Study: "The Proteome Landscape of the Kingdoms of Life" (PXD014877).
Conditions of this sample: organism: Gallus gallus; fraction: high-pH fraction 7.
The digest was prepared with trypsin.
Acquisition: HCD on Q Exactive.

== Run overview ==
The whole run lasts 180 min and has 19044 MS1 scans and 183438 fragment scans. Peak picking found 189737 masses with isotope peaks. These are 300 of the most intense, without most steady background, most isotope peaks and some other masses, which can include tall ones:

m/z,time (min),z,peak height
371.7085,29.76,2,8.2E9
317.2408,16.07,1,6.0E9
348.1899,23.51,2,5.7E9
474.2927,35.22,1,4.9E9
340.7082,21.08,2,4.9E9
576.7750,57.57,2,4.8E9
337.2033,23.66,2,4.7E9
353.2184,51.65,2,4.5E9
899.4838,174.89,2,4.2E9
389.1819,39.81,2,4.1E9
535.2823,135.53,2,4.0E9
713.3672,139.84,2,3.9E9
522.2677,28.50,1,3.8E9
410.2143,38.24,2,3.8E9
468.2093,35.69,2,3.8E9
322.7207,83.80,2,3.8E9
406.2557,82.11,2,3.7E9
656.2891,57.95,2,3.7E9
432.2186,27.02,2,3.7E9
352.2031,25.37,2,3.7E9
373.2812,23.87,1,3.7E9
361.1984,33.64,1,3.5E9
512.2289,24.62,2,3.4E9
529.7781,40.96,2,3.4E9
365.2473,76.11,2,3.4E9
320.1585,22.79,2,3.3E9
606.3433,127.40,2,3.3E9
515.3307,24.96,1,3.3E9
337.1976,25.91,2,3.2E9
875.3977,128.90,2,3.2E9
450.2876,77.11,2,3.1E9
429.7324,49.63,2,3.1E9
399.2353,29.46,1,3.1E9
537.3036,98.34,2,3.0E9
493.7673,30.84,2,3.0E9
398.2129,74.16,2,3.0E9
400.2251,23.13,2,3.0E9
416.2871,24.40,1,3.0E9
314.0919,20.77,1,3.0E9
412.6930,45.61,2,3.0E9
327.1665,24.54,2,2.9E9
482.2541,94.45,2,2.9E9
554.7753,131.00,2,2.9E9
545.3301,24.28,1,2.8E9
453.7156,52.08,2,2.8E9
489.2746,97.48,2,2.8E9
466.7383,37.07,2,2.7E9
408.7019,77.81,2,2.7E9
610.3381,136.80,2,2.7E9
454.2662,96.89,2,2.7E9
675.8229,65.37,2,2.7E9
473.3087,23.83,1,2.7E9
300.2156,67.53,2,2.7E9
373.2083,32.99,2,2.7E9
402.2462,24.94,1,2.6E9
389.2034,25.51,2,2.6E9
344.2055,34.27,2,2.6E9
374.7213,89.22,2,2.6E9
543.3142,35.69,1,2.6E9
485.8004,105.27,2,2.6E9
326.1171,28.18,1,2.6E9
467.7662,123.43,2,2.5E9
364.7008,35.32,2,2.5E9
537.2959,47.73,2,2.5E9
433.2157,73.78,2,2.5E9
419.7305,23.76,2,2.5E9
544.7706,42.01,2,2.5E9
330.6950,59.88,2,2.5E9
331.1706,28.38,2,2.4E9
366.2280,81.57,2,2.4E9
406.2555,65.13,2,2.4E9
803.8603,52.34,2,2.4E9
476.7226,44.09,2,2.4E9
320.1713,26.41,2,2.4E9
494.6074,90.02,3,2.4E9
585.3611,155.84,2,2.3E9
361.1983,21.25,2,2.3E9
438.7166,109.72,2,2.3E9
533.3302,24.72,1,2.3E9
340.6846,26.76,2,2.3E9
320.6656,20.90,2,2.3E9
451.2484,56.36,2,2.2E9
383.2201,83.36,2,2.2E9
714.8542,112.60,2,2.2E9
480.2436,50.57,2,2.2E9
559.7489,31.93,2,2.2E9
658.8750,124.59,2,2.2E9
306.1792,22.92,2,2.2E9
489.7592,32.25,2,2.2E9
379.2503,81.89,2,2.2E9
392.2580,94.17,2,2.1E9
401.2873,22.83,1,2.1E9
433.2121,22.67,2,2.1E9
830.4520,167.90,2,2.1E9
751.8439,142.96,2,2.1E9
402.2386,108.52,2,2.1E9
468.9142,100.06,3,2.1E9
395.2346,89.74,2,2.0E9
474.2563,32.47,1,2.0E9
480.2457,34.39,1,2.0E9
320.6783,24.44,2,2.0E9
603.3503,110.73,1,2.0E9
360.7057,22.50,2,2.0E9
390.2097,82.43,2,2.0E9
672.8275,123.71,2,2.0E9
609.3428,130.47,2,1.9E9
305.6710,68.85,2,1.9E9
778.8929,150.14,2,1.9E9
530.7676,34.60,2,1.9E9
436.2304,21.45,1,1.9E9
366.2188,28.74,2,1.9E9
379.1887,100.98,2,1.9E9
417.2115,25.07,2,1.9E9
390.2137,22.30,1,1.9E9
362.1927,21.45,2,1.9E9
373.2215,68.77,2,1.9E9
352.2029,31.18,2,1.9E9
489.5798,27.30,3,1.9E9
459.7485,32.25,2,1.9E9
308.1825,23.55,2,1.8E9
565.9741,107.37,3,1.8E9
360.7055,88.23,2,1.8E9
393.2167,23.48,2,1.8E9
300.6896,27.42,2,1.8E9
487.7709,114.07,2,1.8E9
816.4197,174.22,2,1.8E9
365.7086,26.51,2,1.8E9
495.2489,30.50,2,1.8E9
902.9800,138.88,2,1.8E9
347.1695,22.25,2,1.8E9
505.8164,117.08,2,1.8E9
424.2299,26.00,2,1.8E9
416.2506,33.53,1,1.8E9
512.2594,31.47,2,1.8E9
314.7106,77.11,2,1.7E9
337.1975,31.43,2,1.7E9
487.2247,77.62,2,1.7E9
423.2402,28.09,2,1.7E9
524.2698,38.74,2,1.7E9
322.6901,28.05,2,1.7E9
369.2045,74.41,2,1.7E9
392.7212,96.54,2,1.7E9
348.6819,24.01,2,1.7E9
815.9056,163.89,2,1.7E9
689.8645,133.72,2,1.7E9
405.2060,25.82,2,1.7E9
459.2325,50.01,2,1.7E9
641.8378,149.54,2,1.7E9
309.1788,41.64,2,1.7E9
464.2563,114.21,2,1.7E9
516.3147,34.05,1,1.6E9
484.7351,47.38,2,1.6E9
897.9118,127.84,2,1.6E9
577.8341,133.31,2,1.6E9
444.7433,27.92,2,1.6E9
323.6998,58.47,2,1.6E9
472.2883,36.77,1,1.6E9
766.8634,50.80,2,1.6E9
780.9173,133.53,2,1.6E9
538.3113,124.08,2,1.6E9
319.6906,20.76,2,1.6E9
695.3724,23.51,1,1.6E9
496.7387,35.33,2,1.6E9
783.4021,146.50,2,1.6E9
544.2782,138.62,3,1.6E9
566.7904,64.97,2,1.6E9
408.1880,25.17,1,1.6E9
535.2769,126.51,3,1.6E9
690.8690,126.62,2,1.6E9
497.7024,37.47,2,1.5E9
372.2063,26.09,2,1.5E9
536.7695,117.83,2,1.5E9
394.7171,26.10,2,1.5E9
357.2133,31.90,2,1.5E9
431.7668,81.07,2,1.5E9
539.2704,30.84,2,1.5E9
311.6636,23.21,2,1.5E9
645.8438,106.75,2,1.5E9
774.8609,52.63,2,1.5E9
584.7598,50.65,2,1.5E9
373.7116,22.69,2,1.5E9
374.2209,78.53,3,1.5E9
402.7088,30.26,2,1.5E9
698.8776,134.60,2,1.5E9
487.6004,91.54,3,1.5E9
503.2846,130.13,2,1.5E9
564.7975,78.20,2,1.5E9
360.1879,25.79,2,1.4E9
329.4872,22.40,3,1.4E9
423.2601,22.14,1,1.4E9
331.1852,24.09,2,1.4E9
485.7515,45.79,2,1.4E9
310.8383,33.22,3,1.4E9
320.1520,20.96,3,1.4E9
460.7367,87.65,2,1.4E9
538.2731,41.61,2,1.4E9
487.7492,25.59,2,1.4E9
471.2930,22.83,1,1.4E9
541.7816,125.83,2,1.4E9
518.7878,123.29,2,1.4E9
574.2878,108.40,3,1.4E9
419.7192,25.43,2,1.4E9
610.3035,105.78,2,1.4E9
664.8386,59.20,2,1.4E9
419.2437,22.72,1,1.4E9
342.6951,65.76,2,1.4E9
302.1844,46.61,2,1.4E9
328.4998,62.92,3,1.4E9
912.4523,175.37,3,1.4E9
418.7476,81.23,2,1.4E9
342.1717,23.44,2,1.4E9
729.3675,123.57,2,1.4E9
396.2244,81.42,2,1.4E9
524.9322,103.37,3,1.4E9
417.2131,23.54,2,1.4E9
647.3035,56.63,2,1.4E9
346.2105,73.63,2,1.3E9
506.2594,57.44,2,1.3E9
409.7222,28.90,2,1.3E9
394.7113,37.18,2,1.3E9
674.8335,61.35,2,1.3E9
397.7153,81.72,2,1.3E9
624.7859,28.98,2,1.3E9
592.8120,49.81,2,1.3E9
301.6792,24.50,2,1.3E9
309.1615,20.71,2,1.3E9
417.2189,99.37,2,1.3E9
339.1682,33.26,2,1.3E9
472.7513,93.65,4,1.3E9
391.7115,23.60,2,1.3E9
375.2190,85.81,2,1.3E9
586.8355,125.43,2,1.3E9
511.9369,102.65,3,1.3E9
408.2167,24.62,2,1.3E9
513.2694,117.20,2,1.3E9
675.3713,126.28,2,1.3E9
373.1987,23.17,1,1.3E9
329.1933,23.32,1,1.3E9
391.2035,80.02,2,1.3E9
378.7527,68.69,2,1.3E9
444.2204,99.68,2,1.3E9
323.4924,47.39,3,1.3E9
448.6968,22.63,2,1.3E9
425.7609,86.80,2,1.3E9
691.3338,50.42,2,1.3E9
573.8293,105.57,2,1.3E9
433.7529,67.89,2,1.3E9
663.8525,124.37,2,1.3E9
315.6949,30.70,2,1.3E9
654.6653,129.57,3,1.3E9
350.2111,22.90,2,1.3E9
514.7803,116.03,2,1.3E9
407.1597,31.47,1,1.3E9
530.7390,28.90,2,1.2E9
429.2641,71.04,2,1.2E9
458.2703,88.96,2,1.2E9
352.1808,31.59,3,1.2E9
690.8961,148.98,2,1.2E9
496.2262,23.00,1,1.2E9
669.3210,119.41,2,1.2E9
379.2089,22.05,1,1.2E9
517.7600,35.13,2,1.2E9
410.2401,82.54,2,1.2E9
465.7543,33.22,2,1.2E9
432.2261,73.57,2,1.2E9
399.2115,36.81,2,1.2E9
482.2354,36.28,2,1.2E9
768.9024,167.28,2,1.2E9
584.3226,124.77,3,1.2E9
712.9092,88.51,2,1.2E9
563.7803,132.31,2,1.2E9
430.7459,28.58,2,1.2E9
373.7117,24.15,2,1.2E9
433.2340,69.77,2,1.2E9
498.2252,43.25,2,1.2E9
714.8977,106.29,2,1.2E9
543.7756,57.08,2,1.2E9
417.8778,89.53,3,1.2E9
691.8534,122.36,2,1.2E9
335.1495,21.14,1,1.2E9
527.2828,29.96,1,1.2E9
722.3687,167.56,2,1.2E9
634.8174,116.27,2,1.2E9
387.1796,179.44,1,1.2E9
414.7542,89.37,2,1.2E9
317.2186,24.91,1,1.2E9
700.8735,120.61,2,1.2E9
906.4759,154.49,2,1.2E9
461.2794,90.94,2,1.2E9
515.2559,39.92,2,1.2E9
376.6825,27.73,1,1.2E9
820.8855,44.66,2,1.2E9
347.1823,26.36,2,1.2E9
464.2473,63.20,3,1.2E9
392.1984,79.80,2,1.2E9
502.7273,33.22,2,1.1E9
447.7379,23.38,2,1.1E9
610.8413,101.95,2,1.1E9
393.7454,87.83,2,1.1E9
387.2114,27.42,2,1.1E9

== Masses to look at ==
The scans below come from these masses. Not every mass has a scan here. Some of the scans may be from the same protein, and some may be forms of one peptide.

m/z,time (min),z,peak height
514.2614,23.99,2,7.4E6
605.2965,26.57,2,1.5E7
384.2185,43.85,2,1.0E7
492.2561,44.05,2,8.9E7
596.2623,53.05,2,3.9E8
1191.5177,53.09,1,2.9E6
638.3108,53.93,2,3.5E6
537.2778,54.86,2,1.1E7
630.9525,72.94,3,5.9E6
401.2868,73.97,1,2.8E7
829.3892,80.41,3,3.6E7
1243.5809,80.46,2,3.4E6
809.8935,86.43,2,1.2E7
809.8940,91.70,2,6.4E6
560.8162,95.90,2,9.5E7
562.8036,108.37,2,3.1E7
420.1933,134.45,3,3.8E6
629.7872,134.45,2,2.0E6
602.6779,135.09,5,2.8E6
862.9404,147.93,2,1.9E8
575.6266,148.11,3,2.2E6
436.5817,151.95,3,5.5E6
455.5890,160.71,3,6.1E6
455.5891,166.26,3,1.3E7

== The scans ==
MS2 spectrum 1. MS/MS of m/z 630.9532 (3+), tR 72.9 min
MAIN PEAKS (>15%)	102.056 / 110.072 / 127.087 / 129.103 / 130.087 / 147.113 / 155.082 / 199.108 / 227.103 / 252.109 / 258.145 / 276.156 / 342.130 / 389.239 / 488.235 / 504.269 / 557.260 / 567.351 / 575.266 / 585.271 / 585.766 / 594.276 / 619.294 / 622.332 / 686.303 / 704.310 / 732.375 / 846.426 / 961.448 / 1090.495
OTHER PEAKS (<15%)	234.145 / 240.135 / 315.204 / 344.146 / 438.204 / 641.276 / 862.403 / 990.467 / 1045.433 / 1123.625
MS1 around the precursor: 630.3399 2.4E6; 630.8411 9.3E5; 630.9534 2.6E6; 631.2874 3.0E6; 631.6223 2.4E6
Assignments: 147.113 y1 | 276.156 y2 | 389.239 y3 | 504.269 y4 | 619.294 y5 | 732.375 y6 | 846.426 y7 | 961.448 y8 | 1090.495 y9 | 594.276 y10^2+ | 258.145 b2 | 488.235 b4 | 575.266 b5 | 704.310 b6 | 1045.433 b9 | 129.103 y1-H2O | 130.087 y1-NH3 | 585.271 y10-H2O^2+ | 585.766 y10-NH3^2+ | 240.135 b2-H2O | 557.260 b5-H2O | 686.303 b6-H2O | 344.146 b6-NH3^2+ | 199.108 int EP-CO | 227.103 int EP | 342.130 int PED | 102.056 imm E
Peptide call: KETESEPEDNLDDLEK
Reliability: 0.99
Runners-up: none found
From: Serine/arginine repetitive matrix protein 1 (SRRM1, Q5ZMJ9)

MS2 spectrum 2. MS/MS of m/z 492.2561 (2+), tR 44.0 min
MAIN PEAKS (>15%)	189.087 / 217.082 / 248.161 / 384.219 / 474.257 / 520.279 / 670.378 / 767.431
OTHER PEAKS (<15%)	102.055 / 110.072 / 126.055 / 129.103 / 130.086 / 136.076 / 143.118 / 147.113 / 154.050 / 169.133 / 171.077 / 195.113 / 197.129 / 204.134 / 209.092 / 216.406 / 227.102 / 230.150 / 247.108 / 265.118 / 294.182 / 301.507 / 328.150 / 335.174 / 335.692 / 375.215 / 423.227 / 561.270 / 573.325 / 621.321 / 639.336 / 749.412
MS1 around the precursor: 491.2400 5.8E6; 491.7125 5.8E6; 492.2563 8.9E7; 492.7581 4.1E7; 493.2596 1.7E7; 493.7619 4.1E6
Assignments: 147.113 y1 | 248.161 y2 | 474.257 y4 | 573.325 y5 | 670.378 y6 | 335.692 y6^2+ | 767.431 y7 | 384.219 y7^2+ | 217.082 b2 | 129.103 y1-H2O | 130.086 y1-NH3 | 230.150 y2-H2O | 375.215 y7-H2O^2+ | 189.087 a2 | 169.133 int PV-CO | 195.113 int PP | 197.129 int PV | 209.092 int EP-H2O | 227.102 int EP | 294.182 int PPV | 328.150 int PET | 423.227 int EPPV | 520.279 int PPVPE | 102.055 imm E
Peptide call: SEPPVPETK
Reliability: 0.95
Runners-up: none found
From: Serine/arginine repetitive matrix protein 1 (SRRM1, Q5ZMJ9)

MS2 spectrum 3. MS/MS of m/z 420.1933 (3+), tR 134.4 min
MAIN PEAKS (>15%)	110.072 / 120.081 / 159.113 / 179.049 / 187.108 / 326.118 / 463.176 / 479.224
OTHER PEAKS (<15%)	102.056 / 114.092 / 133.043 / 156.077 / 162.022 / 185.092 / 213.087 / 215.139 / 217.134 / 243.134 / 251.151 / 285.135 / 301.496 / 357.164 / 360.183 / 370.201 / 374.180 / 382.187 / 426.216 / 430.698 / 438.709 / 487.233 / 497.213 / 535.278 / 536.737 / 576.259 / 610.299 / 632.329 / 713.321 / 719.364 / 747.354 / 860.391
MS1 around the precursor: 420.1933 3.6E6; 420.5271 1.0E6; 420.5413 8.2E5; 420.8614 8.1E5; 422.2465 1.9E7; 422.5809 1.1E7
Assignments: 179.049 y1 | 326.118 y2 | 463.176 y3 | 576.259 y4 | 713.321 y5 | 357.164 y5^2+ | 860.391 y6 | 430.698 y6^2+ | 479.224 y7^2+ | 536.737 y8^2+ | 187.108 b2 | 159.113 a2 | 185.092 int DP-CO | 213.087 int DP | 251.151 int HI | 285.135 int FH | 382.187 int PFH | 497.213 int DPFH | 535.278 int FHIH | 632.329 int PFHIH | 110.072 imm H | 120.081 imm F | 133.043 imm C(cam)
Peptide call: SVDPFHIHFC[Carbamidomethyl]
Reliability: 0.99
Runners-up: none found
From: tRNA methyltransferase 10 homolog C (TRMT10C, F1NMQ4)

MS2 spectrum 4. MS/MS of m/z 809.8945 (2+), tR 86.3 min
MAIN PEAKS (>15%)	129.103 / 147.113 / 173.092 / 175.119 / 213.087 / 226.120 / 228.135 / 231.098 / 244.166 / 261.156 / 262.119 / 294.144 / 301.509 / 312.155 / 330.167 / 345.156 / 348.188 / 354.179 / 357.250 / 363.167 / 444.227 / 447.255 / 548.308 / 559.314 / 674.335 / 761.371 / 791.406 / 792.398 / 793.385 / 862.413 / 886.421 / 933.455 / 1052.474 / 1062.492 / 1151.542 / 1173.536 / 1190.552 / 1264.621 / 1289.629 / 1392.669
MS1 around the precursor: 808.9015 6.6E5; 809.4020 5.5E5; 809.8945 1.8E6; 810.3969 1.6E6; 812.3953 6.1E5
Assignments: 147.113 y1 | 244.166 y2 | 357.250 y3 | 559.314 y5 | 674.335 y6 | 761.371 y7 | 862.413 y8 | 933.455 y9 | 1062.492 y10 | 1190.552 y11 | 1289.629 y12 | 231.098 b2 | 330.167 b3 | 129.103 y1-H2O | 1173.536 y11-NH3 | 213.087 b2-H2O | 312.155 b3-H2O | 173.092 int AT | 228.135 int VQ
Peptide call: ETVVQEATSN[Deamidated]SDIPK
Reliability: 0.98
Runners-up: none found
From: Serine/arginine repetitive matrix protein 1 (SRRM1, Q5ZMJ9)

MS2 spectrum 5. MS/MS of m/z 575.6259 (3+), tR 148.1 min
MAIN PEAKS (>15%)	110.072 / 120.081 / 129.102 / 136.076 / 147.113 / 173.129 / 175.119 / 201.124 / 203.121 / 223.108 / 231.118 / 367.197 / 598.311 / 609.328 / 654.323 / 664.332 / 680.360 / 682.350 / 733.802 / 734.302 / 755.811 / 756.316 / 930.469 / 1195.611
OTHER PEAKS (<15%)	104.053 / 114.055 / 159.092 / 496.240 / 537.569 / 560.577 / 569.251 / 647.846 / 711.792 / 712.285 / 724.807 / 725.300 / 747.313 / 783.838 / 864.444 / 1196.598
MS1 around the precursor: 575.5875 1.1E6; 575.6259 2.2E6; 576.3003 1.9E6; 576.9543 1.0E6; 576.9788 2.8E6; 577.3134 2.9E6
Assignments: 147.113 y1 | 367.197 y3 | 496.240 y4 | 609.328 y5 | 680.360 y6 | 930.469 y8 | 682.350 b7 | 129.102 y1-H2O | 664.332 b7-H2O | 864.444 b9-H2O | 136.076 imm Y
Peptide call: LPGPTESISYALEYGK
Reliability: 0.90
Runners-up: none found
From: Adenine phosphoribosyltransferase (APRT, A0A8V0Y2I1)

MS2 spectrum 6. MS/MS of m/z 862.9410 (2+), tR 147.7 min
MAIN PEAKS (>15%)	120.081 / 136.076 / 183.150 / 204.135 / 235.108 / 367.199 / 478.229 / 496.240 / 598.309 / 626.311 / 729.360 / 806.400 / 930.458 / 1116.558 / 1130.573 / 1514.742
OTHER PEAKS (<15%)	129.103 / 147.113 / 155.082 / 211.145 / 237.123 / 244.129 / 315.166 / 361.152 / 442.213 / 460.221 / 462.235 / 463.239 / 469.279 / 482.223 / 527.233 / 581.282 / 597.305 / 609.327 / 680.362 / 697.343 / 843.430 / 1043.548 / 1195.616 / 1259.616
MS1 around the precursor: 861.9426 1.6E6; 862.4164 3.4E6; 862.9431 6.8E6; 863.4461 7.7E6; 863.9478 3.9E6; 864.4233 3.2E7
The same neutral mass as scan 5, at another charge and at about the same time. The peaks in common include that scan's y1, y3, y4, y5, y6 and y8.
Assignments: 147.113 y1 | 204.135 y2 | 367.199 y3 | 496.240 y4 | 609.327 y5 | 680.362 y6 | 843.430 y7 | 930.458 y8 | 1043.548 y9 | 1130.573 y10 | 1259.616 y11 | 729.360 y13^2+ | 1514.742 y14 | 806.400 y15^2+ | 211.145 b2 | 1116.558 b11 | 129.103 y1-H2O | 478.229 y4-H2O | 183.150 a2 | 155.082 int PG | 235.108 int YA | 482.223 int PGPTE | 136.076 imm Y
Peptide call: LPGPTESISYALEYGK
Reliability: 0.99
Runners-up: none found
From: Adenine phosphoribosyltransferase (APRT, A0A8V0Y2I1)

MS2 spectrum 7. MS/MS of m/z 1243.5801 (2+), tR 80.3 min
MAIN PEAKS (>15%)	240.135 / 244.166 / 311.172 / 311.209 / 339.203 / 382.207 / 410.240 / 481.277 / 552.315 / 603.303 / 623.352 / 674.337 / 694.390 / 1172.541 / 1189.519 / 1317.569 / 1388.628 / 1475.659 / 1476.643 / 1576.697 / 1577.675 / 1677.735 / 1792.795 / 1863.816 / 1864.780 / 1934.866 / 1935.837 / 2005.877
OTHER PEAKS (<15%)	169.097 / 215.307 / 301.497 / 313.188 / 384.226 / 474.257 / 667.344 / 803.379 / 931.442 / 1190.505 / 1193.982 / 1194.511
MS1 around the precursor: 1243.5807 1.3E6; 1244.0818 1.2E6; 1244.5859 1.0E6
Assignments: 244.166 y2 | 474.257 y4 | 603.303 y5 | 674.337 y6 | 803.379 y7 | 931.442 y8 | 1189.519 y10 | 1317.569 y11 | 1388.628 y12 | 1475.659 y13 | 1576.697 y14 | 1677.735 y15 | 1792.795 y16 | 1863.816 y17 | 1934.866 y18 | 2005.877 y19 | 1172.541 y23^2+ | 240.135 b3 | 311.172 b4 | 382.207 b5 | 481.277 b6 | 552.315 b7 | 623.352 b8 | 694.390 b9 | 169.097 int AP | 313.188 int AAVA | 339.203 int PAAV | 410.240 int PAAVA
Peptide call: AAPAAVAAADTTSAQEEQEAETEPK
Reliability: 0.99
Runners-up: none found
From: Serine/arginine repetitive matrix protein 1 (SRRM1, Q5ZMJ9)

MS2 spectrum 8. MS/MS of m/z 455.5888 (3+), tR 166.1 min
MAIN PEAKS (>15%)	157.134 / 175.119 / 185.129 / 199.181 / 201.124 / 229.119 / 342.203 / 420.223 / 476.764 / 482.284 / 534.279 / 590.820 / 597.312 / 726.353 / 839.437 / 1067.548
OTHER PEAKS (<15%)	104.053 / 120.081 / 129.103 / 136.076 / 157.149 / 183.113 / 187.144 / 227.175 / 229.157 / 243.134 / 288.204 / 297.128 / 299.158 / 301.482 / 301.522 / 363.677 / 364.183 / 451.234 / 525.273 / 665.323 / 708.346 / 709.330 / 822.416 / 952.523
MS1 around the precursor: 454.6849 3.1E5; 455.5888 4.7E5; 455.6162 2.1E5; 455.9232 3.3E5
Assignments: 175.119 y1 | 288.204 y2 | 482.284 y3 | 597.312 y4 | 299.158 y4^2+ | 726.353 y5 | 363.677 y5^2+ | 839.437 y6 | 420.223 y6^2+ | 952.523 y7 | 476.764 y7^2+ | 1067.548 y8 | 534.279 y8^2+ | 590.820 y9^2+ | 185.129 b2 | 708.346 y5-H2O | 709.330 y5-NH3 | 822.416 y6-NH3 | 525.273 y8-H2O^2+ | 157.134 a2 | 199.181 int LI-CO | 201.124 int ID-CO | 227.175 int LI | 229.119 int ID | 243.134 int LE | 342.203 int LID
Peptide call: ALIDLLEDH[Carbamidomethyl]LR
Reliability: 0.90
Runners-up: none found
From: Adenine phosphoribosyltransferase (APRT, A0A8V0Y2I1)

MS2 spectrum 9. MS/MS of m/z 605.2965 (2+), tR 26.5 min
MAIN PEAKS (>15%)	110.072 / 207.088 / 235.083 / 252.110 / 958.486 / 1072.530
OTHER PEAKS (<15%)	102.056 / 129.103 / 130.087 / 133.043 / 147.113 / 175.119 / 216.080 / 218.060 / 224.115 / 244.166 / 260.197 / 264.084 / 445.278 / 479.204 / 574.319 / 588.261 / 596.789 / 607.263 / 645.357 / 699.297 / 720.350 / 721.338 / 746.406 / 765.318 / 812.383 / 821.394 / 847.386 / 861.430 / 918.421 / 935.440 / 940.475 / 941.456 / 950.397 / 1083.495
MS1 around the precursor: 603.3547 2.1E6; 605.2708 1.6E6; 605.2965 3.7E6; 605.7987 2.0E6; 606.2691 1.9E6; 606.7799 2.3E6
Assignments: 147.113 y1 | 260.197 y2 | 445.278 y4 | 574.319 y5 | 645.357 y6 | 746.406 y7 | 861.430 y8 | 958.486 y9 | 1072.530 y10 | 252.110 b2 | 765.318 b7 | 950.397 b9 | 129.103 y1-H2O | 130.087 y1-NH3 | 940.475 y9-H2O | 941.456 y9-NH3 | 235.083 b2-NH3 | 224.115 a2 | 596.789 p-NH3^2+ | 102.056 imm E | 110.072 imm H
Peptide call: HNPDTAEGQLK
Reliability: 0.99
Runners-up: none found
From: RPTOR independent companion of MTOR complex 2 (RICTOR, A0A8V0YDR8)

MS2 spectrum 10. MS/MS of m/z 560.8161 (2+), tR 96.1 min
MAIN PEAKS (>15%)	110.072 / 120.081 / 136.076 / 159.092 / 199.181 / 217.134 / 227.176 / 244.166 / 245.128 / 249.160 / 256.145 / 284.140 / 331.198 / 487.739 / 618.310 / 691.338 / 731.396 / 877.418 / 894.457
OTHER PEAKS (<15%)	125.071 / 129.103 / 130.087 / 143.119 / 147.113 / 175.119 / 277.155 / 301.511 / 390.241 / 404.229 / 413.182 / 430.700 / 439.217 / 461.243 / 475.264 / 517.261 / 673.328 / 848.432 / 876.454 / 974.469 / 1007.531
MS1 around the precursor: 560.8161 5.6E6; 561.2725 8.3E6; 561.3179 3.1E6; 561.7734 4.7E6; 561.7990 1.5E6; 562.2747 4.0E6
Assignments: 147.113 y1 | 244.166 y2 | 331.198 y3 | 517.261 y5 | 618.310 y6 | 731.396 y7 | 894.457 y8 | 227.176 b2 | 390.241 b3 | 129.103 y1-H2O | 130.087 y1-NH3 | 876.454 y8-H2O | 439.217 y8-NH3^2+ | 199.181 a2 | 249.160 int IY-CO | 277.155 int IY | 136.076 imm Y
Peptide call: LIYLTADSPK
Reliability: 0.99
Runners-up: none found
From: tRNA methyltransferase 10 homolog C (TRMT10C, F1NMQ4)

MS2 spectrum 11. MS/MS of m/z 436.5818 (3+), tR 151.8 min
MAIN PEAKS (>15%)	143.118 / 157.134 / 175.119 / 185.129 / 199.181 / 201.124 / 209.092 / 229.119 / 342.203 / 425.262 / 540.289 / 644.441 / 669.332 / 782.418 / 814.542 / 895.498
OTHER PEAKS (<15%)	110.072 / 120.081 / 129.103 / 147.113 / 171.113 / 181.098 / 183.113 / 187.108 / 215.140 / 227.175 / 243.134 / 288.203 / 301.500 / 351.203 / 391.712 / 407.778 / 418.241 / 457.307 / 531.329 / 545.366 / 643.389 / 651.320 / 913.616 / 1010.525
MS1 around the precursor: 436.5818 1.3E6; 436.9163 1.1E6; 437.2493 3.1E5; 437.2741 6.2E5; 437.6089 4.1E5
Compared with scan 8, this peptide measures about 57.02 Da lighter. The peaks in common include that scan's b2, y1 and y2. Shifted by that mass, divided by the ion's charge: that scan's y3 to 425.262, y4 to 540.289, y5 to 669.332, y6 to 782.418, y6^2+ to 391.712.
Assignments: 175.119 y1 | 288.203 y2 | 425.262 y3 | 540.289 y4 | 669.332 y5 | 782.418 y6 | 391.712 y6^2+ | 895.498 y7 | 1010.525 y8 | 185.129 b2 | 651.320 y5-H2O | 157.134 a2 | 199.181 int LI-CO | 201.124 int ID-CO | 215.140 int LE-CO | 227.175 int LI | 229.119 int ID | 243.134 int LE | 342.203 int LID | 110.072 imm H
Peptide call: ALIDLLEDHLR
Reliability: 0.99
Runners-up: none found
From: Adenine phosphoribosyltransferase (APRT, A0A8V0Y2I1)

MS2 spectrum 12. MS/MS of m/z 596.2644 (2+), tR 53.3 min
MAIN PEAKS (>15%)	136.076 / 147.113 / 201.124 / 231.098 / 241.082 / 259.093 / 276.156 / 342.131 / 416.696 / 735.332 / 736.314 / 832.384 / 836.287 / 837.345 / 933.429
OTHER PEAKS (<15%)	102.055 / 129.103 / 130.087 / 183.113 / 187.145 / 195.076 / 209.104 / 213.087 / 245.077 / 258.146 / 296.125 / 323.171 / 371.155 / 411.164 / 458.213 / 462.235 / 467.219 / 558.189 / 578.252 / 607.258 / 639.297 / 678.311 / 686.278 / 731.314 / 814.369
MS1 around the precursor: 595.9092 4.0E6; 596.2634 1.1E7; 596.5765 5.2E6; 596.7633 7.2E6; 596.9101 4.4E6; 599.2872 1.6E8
Assignments: 147.113 y1 | 276.156 y2 | 462.235 y3 | 678.311 y5 | 735.332 y6 | 832.384 y7 | 416.696 y7^2+ | 933.429 y8 | 467.219 y8^2+ | 259.093 b2 | 129.103 y1-H2O | 130.087 y1-NH3 | 258.146 y2-H2O | 814.369 y7-H2O | 458.213 y8-H2O^2+ | 241.082 b2-H2O | 342.131 b3-H2O | 102.055 a1 | 231.098 a2 | 371.155 int PGSE | 686.278 int PGSEWE
Peptide call: EETPGSEWEK
Reliability: 0.99
Runners-up: none found
From: Clathrin light chain (RCJMB04_10n18, Q5ZKH1)
Probable second peptide in the scan: AHSDM[Oxidation]YDITEDTDEK (3+), giving 209.104 b2 | 411.164 b4 | 607.258 y5 | 836.287 b7 | 837.345 y7

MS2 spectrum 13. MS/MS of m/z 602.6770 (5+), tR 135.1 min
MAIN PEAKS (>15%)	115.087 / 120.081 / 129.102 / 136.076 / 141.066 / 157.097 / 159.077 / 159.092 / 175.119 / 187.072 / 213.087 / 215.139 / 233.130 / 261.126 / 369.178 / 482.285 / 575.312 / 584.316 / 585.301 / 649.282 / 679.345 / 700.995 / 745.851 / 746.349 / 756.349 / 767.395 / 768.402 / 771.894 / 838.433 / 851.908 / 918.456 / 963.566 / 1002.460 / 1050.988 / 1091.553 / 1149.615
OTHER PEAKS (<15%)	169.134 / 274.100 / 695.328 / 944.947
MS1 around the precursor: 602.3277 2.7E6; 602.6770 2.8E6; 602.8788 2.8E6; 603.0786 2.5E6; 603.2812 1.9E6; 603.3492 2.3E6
Assignments: 679.345 y12^2+ | 771.894 y14^2+ | 851.908 y15^2+ | 944.947 y16^2+ | 1002.460 y17^2+ | 1050.988 y18^2+ | 700.995 y18^3+ | 187.072 b2 | 649.282 b6 | 129.102 y1-H2O | 159.077 a2 | 120.081 imm F | 136.076 imm Y | 159.092 imm W
Peptide call: ADFSDIPYPDWC[Carbamidomethyl]GQAIHNHLDVHSSK
Reliability: 0.90
Runners-up: none found
From: RPTOR independent companion of MTOR complex 2 (RICTOR, A0A8V0YDR8)

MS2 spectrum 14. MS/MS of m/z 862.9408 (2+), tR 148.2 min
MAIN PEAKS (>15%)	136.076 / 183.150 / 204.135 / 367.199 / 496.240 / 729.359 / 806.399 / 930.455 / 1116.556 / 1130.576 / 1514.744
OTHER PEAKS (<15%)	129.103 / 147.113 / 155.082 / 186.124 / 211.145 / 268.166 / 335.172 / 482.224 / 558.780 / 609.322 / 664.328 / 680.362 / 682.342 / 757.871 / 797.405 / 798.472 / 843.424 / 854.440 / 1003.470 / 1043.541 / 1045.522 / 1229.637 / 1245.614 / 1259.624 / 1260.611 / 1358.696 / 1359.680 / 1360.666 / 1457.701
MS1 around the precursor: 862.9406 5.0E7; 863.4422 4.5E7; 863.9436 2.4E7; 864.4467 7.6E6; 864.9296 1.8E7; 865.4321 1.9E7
The same precursor as scan 6. The peaks in common include that scan's y7, y8, y9, y10, y11, y13^2+, y14 and y15^2+.
Assignments: 147.113 y1 | 204.135 y2 | 367.199 y3 | 496.240 y4 | 609.322 y5 | 680.362 y6 | 843.424 y7 | 930.455 y8 | 1043.541 y9 | 1130.576 y10 | 1259.624 y11 | 1360.666 y12 | 729.359 y13^2+ | 1514.744 y14 | 757.871 y14^2+ | 806.399 y15^2+ | 211.145 b2 | 268.166 b3 | 682.342 b7 | 1045.522 b10 | 1116.556 b11 | 1229.637 b12 | 1358.696 b13 | 129.103 y1-H2O | 186.124 y2-H2O | 664.328 b7-H2O | 183.150 a2 | 155.082 int PG | 482.224 int PGPTE | 136.076 imm Y
Peptide call: LPGPTESISYALEYGK
Reliability: 0.99
Runners-up: none found
From: Adenine phosphoribosyltransferase (APRT, A0A8V0Y2I1)

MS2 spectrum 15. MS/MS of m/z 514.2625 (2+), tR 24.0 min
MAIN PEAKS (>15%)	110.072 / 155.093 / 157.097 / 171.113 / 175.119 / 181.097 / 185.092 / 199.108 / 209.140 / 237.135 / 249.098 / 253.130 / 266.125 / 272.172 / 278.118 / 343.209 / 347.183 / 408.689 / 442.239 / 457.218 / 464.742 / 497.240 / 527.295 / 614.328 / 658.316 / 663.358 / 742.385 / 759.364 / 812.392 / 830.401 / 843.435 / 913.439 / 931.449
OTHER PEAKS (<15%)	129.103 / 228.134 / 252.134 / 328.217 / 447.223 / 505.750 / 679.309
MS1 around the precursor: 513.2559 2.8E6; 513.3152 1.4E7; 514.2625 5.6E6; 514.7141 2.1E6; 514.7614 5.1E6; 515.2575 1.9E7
Assignments: 175.119 y1 | 343.209 y3 | 527.295 y5 | 614.328 y6 | 742.385 y7 | 843.435 y8 | 185.092 b2 | 157.097 a2 | 505.750 p-NH3^2+
Peptide call: SPTQSPSPAR
Reliability: 0.99
Runners-up: none found
From: Serine/arginine repetitive matrix protein 1 (SRRM1, Q5ZMJ9)

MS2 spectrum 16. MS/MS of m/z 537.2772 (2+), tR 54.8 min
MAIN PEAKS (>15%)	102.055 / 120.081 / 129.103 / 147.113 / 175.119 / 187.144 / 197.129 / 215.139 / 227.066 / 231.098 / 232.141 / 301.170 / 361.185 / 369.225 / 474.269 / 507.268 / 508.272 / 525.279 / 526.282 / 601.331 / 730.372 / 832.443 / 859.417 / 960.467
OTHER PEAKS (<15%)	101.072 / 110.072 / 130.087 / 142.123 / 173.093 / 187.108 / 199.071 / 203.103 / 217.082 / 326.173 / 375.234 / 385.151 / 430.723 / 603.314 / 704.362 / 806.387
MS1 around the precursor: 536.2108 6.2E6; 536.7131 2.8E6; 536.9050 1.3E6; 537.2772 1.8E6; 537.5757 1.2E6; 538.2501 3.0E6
Assignments: 175.119 y1 | 375.234 y3 | 601.331 y5 | 301.170 y5^2+ | 730.372 y6 | 859.417 y7 | 960.467 y8 | 215.139 b2 | 197.129 b2-H2O | 326.173 b3-H2O | 187.144 a2 | 199.071 int ES-H2O | 203.103 int TQ[Deamidated]-CO | 217.082 int ES | 231.098 int TQ[Deamidated] | 102.055 imm E
Peptide call: LTQ[Deamidated]EPESIR
Reliability: 0.99
Runners-up: none found
From: Clathrin light chain (RCJMB04_10n18, Q5ZKH1)

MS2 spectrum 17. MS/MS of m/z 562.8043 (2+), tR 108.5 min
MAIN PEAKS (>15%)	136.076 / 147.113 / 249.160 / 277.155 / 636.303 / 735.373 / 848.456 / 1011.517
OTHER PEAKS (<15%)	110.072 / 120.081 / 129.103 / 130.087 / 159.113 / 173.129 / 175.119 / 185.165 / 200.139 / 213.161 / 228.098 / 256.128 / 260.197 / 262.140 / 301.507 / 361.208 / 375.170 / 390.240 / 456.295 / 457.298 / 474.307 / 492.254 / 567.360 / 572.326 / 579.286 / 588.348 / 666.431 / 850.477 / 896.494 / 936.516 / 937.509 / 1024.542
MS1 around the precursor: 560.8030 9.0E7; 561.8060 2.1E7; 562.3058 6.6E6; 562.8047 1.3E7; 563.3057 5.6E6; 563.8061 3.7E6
Assignments: 147.113 y1 | 262.140 y2 | 361.208 y3 | 492.254 y4 | 579.286 y5 | 636.303 y6 | 735.373 y7 | 848.456 y8 | 1011.517 y9 | 277.155 b2 | 390.240 b3 | 129.103 y1-H2O | 130.087 y1-NH3 | 249.160 a2 | 185.165 int IV-CO | 213.161 int IV | 375.170 int VGSM | 136.076 imm Y
Peptide call: IYIVGSMVDK
Reliability: 0.99
Runners-up: none found
From: tRNA methyltransferase 10 homolog C (TRMT10C, F1NMQ4)

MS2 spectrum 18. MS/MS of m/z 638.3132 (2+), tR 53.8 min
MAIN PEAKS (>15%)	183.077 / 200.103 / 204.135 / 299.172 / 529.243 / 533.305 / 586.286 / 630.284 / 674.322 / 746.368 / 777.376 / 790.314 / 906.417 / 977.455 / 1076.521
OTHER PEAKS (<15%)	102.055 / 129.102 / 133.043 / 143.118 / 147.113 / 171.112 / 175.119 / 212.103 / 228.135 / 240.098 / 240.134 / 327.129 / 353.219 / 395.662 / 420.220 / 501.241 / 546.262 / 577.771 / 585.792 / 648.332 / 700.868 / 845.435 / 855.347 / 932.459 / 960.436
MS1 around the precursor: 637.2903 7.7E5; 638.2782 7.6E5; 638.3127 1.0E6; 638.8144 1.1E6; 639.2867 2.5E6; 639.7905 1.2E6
Assignments: 175.119 y1 | 420.220 y4 | 533.305 y5 | 648.332 y6 | 777.376 y7 | 906.417 y8 | 977.455 y9 | 1076.521 y10 | 200.103 b2 | 299.172 b3 | 960.436 y9-NH3 | 183.077 b2-NH3 | 143.118 int VA-CO | 171.112 int VA | 228.135 int QV | 102.055 imm E
Peptide call: AQVAEEDLSSAR
Reliability: 0.99
Runners-up: none found
From: Centrosomal protein of 162 kDa (CEP162, A0A8V0XBL0)

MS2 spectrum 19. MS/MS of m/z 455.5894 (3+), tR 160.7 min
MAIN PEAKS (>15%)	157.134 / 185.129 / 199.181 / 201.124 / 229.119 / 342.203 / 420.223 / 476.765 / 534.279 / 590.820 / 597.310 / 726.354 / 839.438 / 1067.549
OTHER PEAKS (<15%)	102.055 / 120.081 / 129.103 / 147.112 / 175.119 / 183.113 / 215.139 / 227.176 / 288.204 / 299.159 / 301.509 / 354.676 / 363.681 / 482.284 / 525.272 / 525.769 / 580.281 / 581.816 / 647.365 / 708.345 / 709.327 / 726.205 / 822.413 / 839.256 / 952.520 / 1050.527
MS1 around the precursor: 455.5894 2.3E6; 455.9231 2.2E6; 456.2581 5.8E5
Same precursor as scan 8, but 5 min earlier. Shared peaks include scan 8's y5^2+, y6, y6^2+, y7, y7^2+, y8, y8^2+ and y9^2+.
Assignments: 175.119 y1 | 288.204 y2 | 482.284 y3 | 597.310 y4 | 299.159 y4^2+ | 726.354 y5 | 363.681 y5^2+ | 839.438 y6 | 420.223 y6^2+ | 952.520 y7 | 476.765 y7^2+ | 1067.549 y8 | 534.279 y8^2+ | 590.820 y9^2+ | 647.365 y10^2+ | 185.129 b2 | 580.281 y4-NH3 | 708.345 y5-H2O | 709.327 y5-NH3 | 354.676 y5-H2O^2+ | 822.413 y6-NH3 | 1050.527 y8-NH3 | 525.272 y8-H2O^2+ | 525.769 y8-NH3^2+ | 581.816 y9-H2O^2+ | 157.134 a2 | 199.181 int LI-CO | 201.124 int ID-CO | 227.176 int LI | 229.119 int ID | 342.203 int LID | 102.055 imm E
Peptide call: ALIDLLEDH[Carbamidomethyl]LR
Reliability: 0.90
Runners-up: none found
From: Adenine phosphoribosyltransferase (APRT, A0A8V0Y2I1)

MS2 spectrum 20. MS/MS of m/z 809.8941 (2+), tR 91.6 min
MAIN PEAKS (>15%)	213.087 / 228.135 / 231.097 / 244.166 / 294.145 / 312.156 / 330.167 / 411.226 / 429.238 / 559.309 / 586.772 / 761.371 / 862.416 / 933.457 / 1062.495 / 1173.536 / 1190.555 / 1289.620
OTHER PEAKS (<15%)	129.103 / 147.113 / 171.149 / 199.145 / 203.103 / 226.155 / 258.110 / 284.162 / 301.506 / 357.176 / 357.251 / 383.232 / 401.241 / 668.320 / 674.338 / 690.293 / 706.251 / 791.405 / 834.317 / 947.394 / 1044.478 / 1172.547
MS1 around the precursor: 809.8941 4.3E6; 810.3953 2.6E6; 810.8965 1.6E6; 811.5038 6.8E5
The same precursor as scan 4, but 5 min later. The peaks in common include scan 4's y5, y6, y7, y8, y9, y10, y11 and y12.
Assignments: 147.113 y1 | 244.166 y2 | 357.251 y3 | 559.309 y5 | 674.338 y6 | 761.371 y7 | 862.416 y8 | 933.457 y9 | 1062.495 y10 | 1190.555 y11 | 1289.620 y12 | 231.097 b2 | 330.167 b3 | 429.238 b4 | 129.103 y1-H2O | 226.155 y2-H2O | 1044.478 y10-H2O | 1172.547 y11-H2O | 1173.536 y11-NH3 | 586.772 y11-H2O^2+ | 213.087 b2-H2O | 312.156 b3-H2O | 411.226 b4-H2O | 668.320 b6-H2O | 203.103 a2 | 401.241 a4 | 171.149 int VV-CO | 199.145 int VV | 228.135 int VQ | 258.110 int QE | 357.176 int VQE
Peptide call: ETVVQEATSN[Deamidated]SDIPK
Reliability: 0.99
Runners-up: none found
From: Serine/arginine repetitive matrix protein 1 (SRRM1, Q5ZMJ9)

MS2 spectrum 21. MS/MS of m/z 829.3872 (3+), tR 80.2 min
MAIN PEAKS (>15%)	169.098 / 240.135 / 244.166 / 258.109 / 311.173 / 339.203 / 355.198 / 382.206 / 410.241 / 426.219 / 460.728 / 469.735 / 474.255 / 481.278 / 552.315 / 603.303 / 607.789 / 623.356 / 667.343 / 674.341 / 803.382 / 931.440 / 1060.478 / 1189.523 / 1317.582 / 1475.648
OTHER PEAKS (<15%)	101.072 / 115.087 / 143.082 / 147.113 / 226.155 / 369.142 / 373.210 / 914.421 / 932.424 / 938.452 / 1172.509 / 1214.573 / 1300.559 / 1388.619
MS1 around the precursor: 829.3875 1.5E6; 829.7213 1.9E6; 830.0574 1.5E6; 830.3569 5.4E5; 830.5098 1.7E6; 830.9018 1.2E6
The same neutral mass as scan 7, at another charge and at about the same time. The peaks in common include scan 7's y5, y6, y7, y8, y10, y11, y12 and y13.
Assignments: 147.113 y1 | 244.166 y2 | 373.210 y3 | 474.255 y4 | 603.303 y5 | 674.341 y6 | 803.382 y7 | 931.440 y8 | 1060.478 y9 | 1189.523 y10 | 1317.582 y11 | 1388.619 y12 | 1475.648 y13 | 143.082 b2 | 240.135 b3 | 311.173 b4 | 382.206 b5 | 481.278 b6 | 552.315 b7 | 623.356 b8 | 226.155 y2-H2O | 355.198 y3-H2O | 914.421 y8-NH3 | 1172.509 y10-NH3 | 1300.559 y11-NH3 | 115.087 a2 | 169.098 int AP | 258.109 int QE | 339.203 int PAAV | 410.241 int PAAVA | 101.072 imm Q
Peptide call: AAPAAVAAADTTSAQEEQEAETEPK
Reliability: 0.99
Runners-up: none found
From: Serine/arginine repetitive matrix protein 1 (SRRM1, Q5ZMJ9)

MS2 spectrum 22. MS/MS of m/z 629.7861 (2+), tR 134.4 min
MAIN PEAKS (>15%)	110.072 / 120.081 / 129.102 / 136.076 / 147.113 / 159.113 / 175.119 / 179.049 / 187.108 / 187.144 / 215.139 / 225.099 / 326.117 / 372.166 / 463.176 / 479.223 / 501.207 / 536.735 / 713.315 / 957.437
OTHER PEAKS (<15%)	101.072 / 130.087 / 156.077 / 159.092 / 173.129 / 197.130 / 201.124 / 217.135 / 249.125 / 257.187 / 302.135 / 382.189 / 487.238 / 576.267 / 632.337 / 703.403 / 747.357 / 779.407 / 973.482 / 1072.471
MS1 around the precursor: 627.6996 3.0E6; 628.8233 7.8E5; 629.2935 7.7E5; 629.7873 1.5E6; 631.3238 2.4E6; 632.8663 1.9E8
The same neutral mass as scan 3, in a different charge state and at about the same time. Shared peaks include that scan's b2, y1, y2, y3, y4, y5, y7^2+ and y8^2+.
Assignments: 179.049 y1 | 326.117 y2 | 463.176 y3 | 576.267 y4 | 713.315 y5 | 957.437 y7 | 479.223 y7^2+ | 1072.471 y8 | 536.735 y8^2+ | 187.108 b2 | 302.135 b3 | 159.113 a2 | 382.189 int PFH | 110.072 imm H | 120.081 imm F
Peptide call: SVDPFHIHFC[Carbamidomethyl]
Reliability: 0.99
Runners-up: none found
From: tRNA methyltransferase 10 homolog C (TRMT10C, F1NMQ4)

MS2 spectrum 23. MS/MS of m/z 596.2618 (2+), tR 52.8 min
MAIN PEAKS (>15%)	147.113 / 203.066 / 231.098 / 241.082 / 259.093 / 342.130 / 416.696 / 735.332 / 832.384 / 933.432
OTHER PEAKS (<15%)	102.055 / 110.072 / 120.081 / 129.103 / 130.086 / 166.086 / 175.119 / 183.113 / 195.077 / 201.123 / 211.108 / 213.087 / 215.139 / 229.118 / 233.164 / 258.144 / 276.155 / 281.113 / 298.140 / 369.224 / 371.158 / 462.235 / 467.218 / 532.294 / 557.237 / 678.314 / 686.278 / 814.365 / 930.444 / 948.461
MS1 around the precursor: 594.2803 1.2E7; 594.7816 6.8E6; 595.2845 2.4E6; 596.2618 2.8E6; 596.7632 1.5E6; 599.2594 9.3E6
The same precursor as scan 12. The peaks in common include that scan's y2, y3, y5, y6, y7, y7^2+, y8 and y8^2+.
Assignments: 147.113 y1 | 276.155 y2 | 462.235 y3 | 678.314 y5 | 735.332 y6 | 832.384 y7 | 416.696 y7^2+ | 933.432 y8 | 467.218 y8^2+ | 259.093 b2 | 129.103 y1-H2O | 130.086 y1-NH3 | 258.144 y2-H2O | 241.082 b2-H2O | 342.130 b3-H2O | 102.055 a1 | 231.098 a2 | 371.158 int PGSE | 557.237 int PGSEW | 686.278 int PGSEWE
Peptide call: EETPGSEWEK
Reliability: 0.99
Runners-up: none found
From: Clathrin light chain (RCJMB04_10n18, Q5ZKH1)

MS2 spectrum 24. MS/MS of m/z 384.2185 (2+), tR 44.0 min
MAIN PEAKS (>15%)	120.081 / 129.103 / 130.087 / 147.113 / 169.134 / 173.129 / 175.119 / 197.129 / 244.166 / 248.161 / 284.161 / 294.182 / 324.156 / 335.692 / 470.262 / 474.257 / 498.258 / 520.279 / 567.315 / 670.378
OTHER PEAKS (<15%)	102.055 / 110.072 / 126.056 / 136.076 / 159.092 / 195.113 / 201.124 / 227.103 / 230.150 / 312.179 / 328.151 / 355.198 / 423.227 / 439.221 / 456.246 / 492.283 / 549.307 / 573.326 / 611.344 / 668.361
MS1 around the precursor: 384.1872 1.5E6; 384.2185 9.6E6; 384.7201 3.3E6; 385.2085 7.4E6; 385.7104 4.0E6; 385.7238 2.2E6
Against scan 2, this peptide measures about 216.08 Da lighter. The peaks in common include scan 2's y1, y2, y4, y5, y6 and y6^2+.
Assignments: 147.113 y1 | 248.161 y2 | 474.257 y4 | 573.326 y5 | 670.378 y6 | 335.692 y6^2+ | 195.113 b2 | 294.182 b3 | 520.279 b5 | 129.103 y1-H2O | 130.087 y1-NH3 | 230.150 y2-H2O | 456.246 y4-H2O | 492.283 a5 | 328.151 int PET | 423.227 int PVPE | 102.055 imm E
Peptide call: PPVPETK
Reliability: 0.95
Runners-up: none found
From: Serine/arginine repetitive matrix protein 1 (SRRM1, Q5ZMJ9)

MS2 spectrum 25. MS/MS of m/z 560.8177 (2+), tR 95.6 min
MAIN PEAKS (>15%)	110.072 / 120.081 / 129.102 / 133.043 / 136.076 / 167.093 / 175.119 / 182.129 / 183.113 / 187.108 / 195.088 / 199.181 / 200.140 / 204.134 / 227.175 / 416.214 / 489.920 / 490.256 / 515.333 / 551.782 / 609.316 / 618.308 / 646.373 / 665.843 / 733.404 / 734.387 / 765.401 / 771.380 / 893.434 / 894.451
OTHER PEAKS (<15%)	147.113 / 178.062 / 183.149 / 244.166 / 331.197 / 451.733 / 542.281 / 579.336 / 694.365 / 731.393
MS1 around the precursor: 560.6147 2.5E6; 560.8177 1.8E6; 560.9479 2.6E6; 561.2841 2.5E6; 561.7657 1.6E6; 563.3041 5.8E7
The same precursor as scan 10. The peaks in common include that scan's b2, y1, y2, y3, y6, y7 and y8.
Assignments: 147.113 y1 | 244.166 y2 | 331.197 y3 | 618.308 y6 | 731.393 y7 | 894.451 y8 | 227.175 b2 | 129.102 y1-H2O | 199.181 a2 | 136.076 imm Y
Peptide call: LIYLTADSPK
Reliability: 0.99
Runners-up: none found
From: tRNA methyltransferase 10 homolog C (TRMT10C, F1NMQ4)

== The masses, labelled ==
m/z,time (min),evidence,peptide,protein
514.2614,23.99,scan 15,SPTQSPSPAR,SRRM1
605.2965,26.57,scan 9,HNPDTAEGQLK,RICTOR
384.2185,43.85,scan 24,PPVPETK,SRRM1
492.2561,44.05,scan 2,SEPPVPETK,SRRM1
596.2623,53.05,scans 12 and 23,EETPGSEWEK,Clathrin light chain (Q5ZKH1)
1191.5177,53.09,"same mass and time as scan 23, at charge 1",EETPGSEWEK,Clathrin light chain (Q5ZKH1)
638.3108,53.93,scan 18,AQVAEEDLSSAR,CEP162
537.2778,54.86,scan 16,LTQ[Deamidated]EPESIR,Clathrin light chain (Q5ZKH1)
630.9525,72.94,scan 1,KETESEPEDNLDDLEK,SRRM1
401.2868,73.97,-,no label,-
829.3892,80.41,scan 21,AAPAAVAAADTTSAQEEQEAETEPK,SRRM1
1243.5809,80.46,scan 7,AAPAAVAAADTTSAQEEQEAETEPK,SRRM1
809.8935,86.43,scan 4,ETVVQEATSN[Deamidated]SDIPK,SRRM1
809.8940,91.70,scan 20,ETVVQEATSN[Deamidated]SDIPK,SRRM1
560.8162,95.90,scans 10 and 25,LIYLTADSPK,TRMT10C
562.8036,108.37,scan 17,IYIVGSMVDK,TRMT10C
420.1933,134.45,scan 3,SVDPFHIHFC[Carbamidomethyl],TRMT10C
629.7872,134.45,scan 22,SVDPFHIHFC[Carbamidomethyl],TRMT10C
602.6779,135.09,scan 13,ADFSDIPYPDWC[Carbamidomethyl]GQAIHNHLDVHSSK,RICTOR
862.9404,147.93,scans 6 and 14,LPGPTESISYALEYGK,APRT
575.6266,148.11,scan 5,LPGPTESISYALEYGK,APRT
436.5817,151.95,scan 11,ALIDLLEDHLR,APRT
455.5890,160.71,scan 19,ALIDLLEDH[Carbamidomethyl]LR,APRT
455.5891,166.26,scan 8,ALIDLLEDH[Carbamidomethyl]LR,APRT

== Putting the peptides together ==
- Scans 1, 2, 4, 7, 15, 20, 21 and 24: 6 peptides of Serine/arginine repetitive matrix protein 1 (SRRM1, Q5ZMJ9). These scans cover residues 230-244, 248-256, 780-789 and 829-869 of its 888 residues.
- Scans 3, 10, 17, 22 and 25: 3 peptides of tRNA methyltransferase 10 homolog C (TRMT10C, F1NMQ4). These scans cover residues 225-234, 275-284 and 294-303 of its 414 residues.
- Scans 5, 6, 8, 11, 14 and 19: 2 peptides of Adenine phosphoribosyltransferase (APRT, A0A8V0Y2I1). These scans cover residues 55-65 and 105-120 of its 193 residues.
- Scans 9 and 13: 2 peptides of RPTOR independent companion of MTOR complex 2 (RICTOR, A0A8V0YDR8). These scans cover residues 284-294 and 1568-1593 of its 1731 residues.
- Scans 12, 16 and 23: 2 peptides of Clathrin light chain (RCJMB04_10n18, Q5ZKH1). These scans cover residues 95-103 and 166-175 of its 259 residues.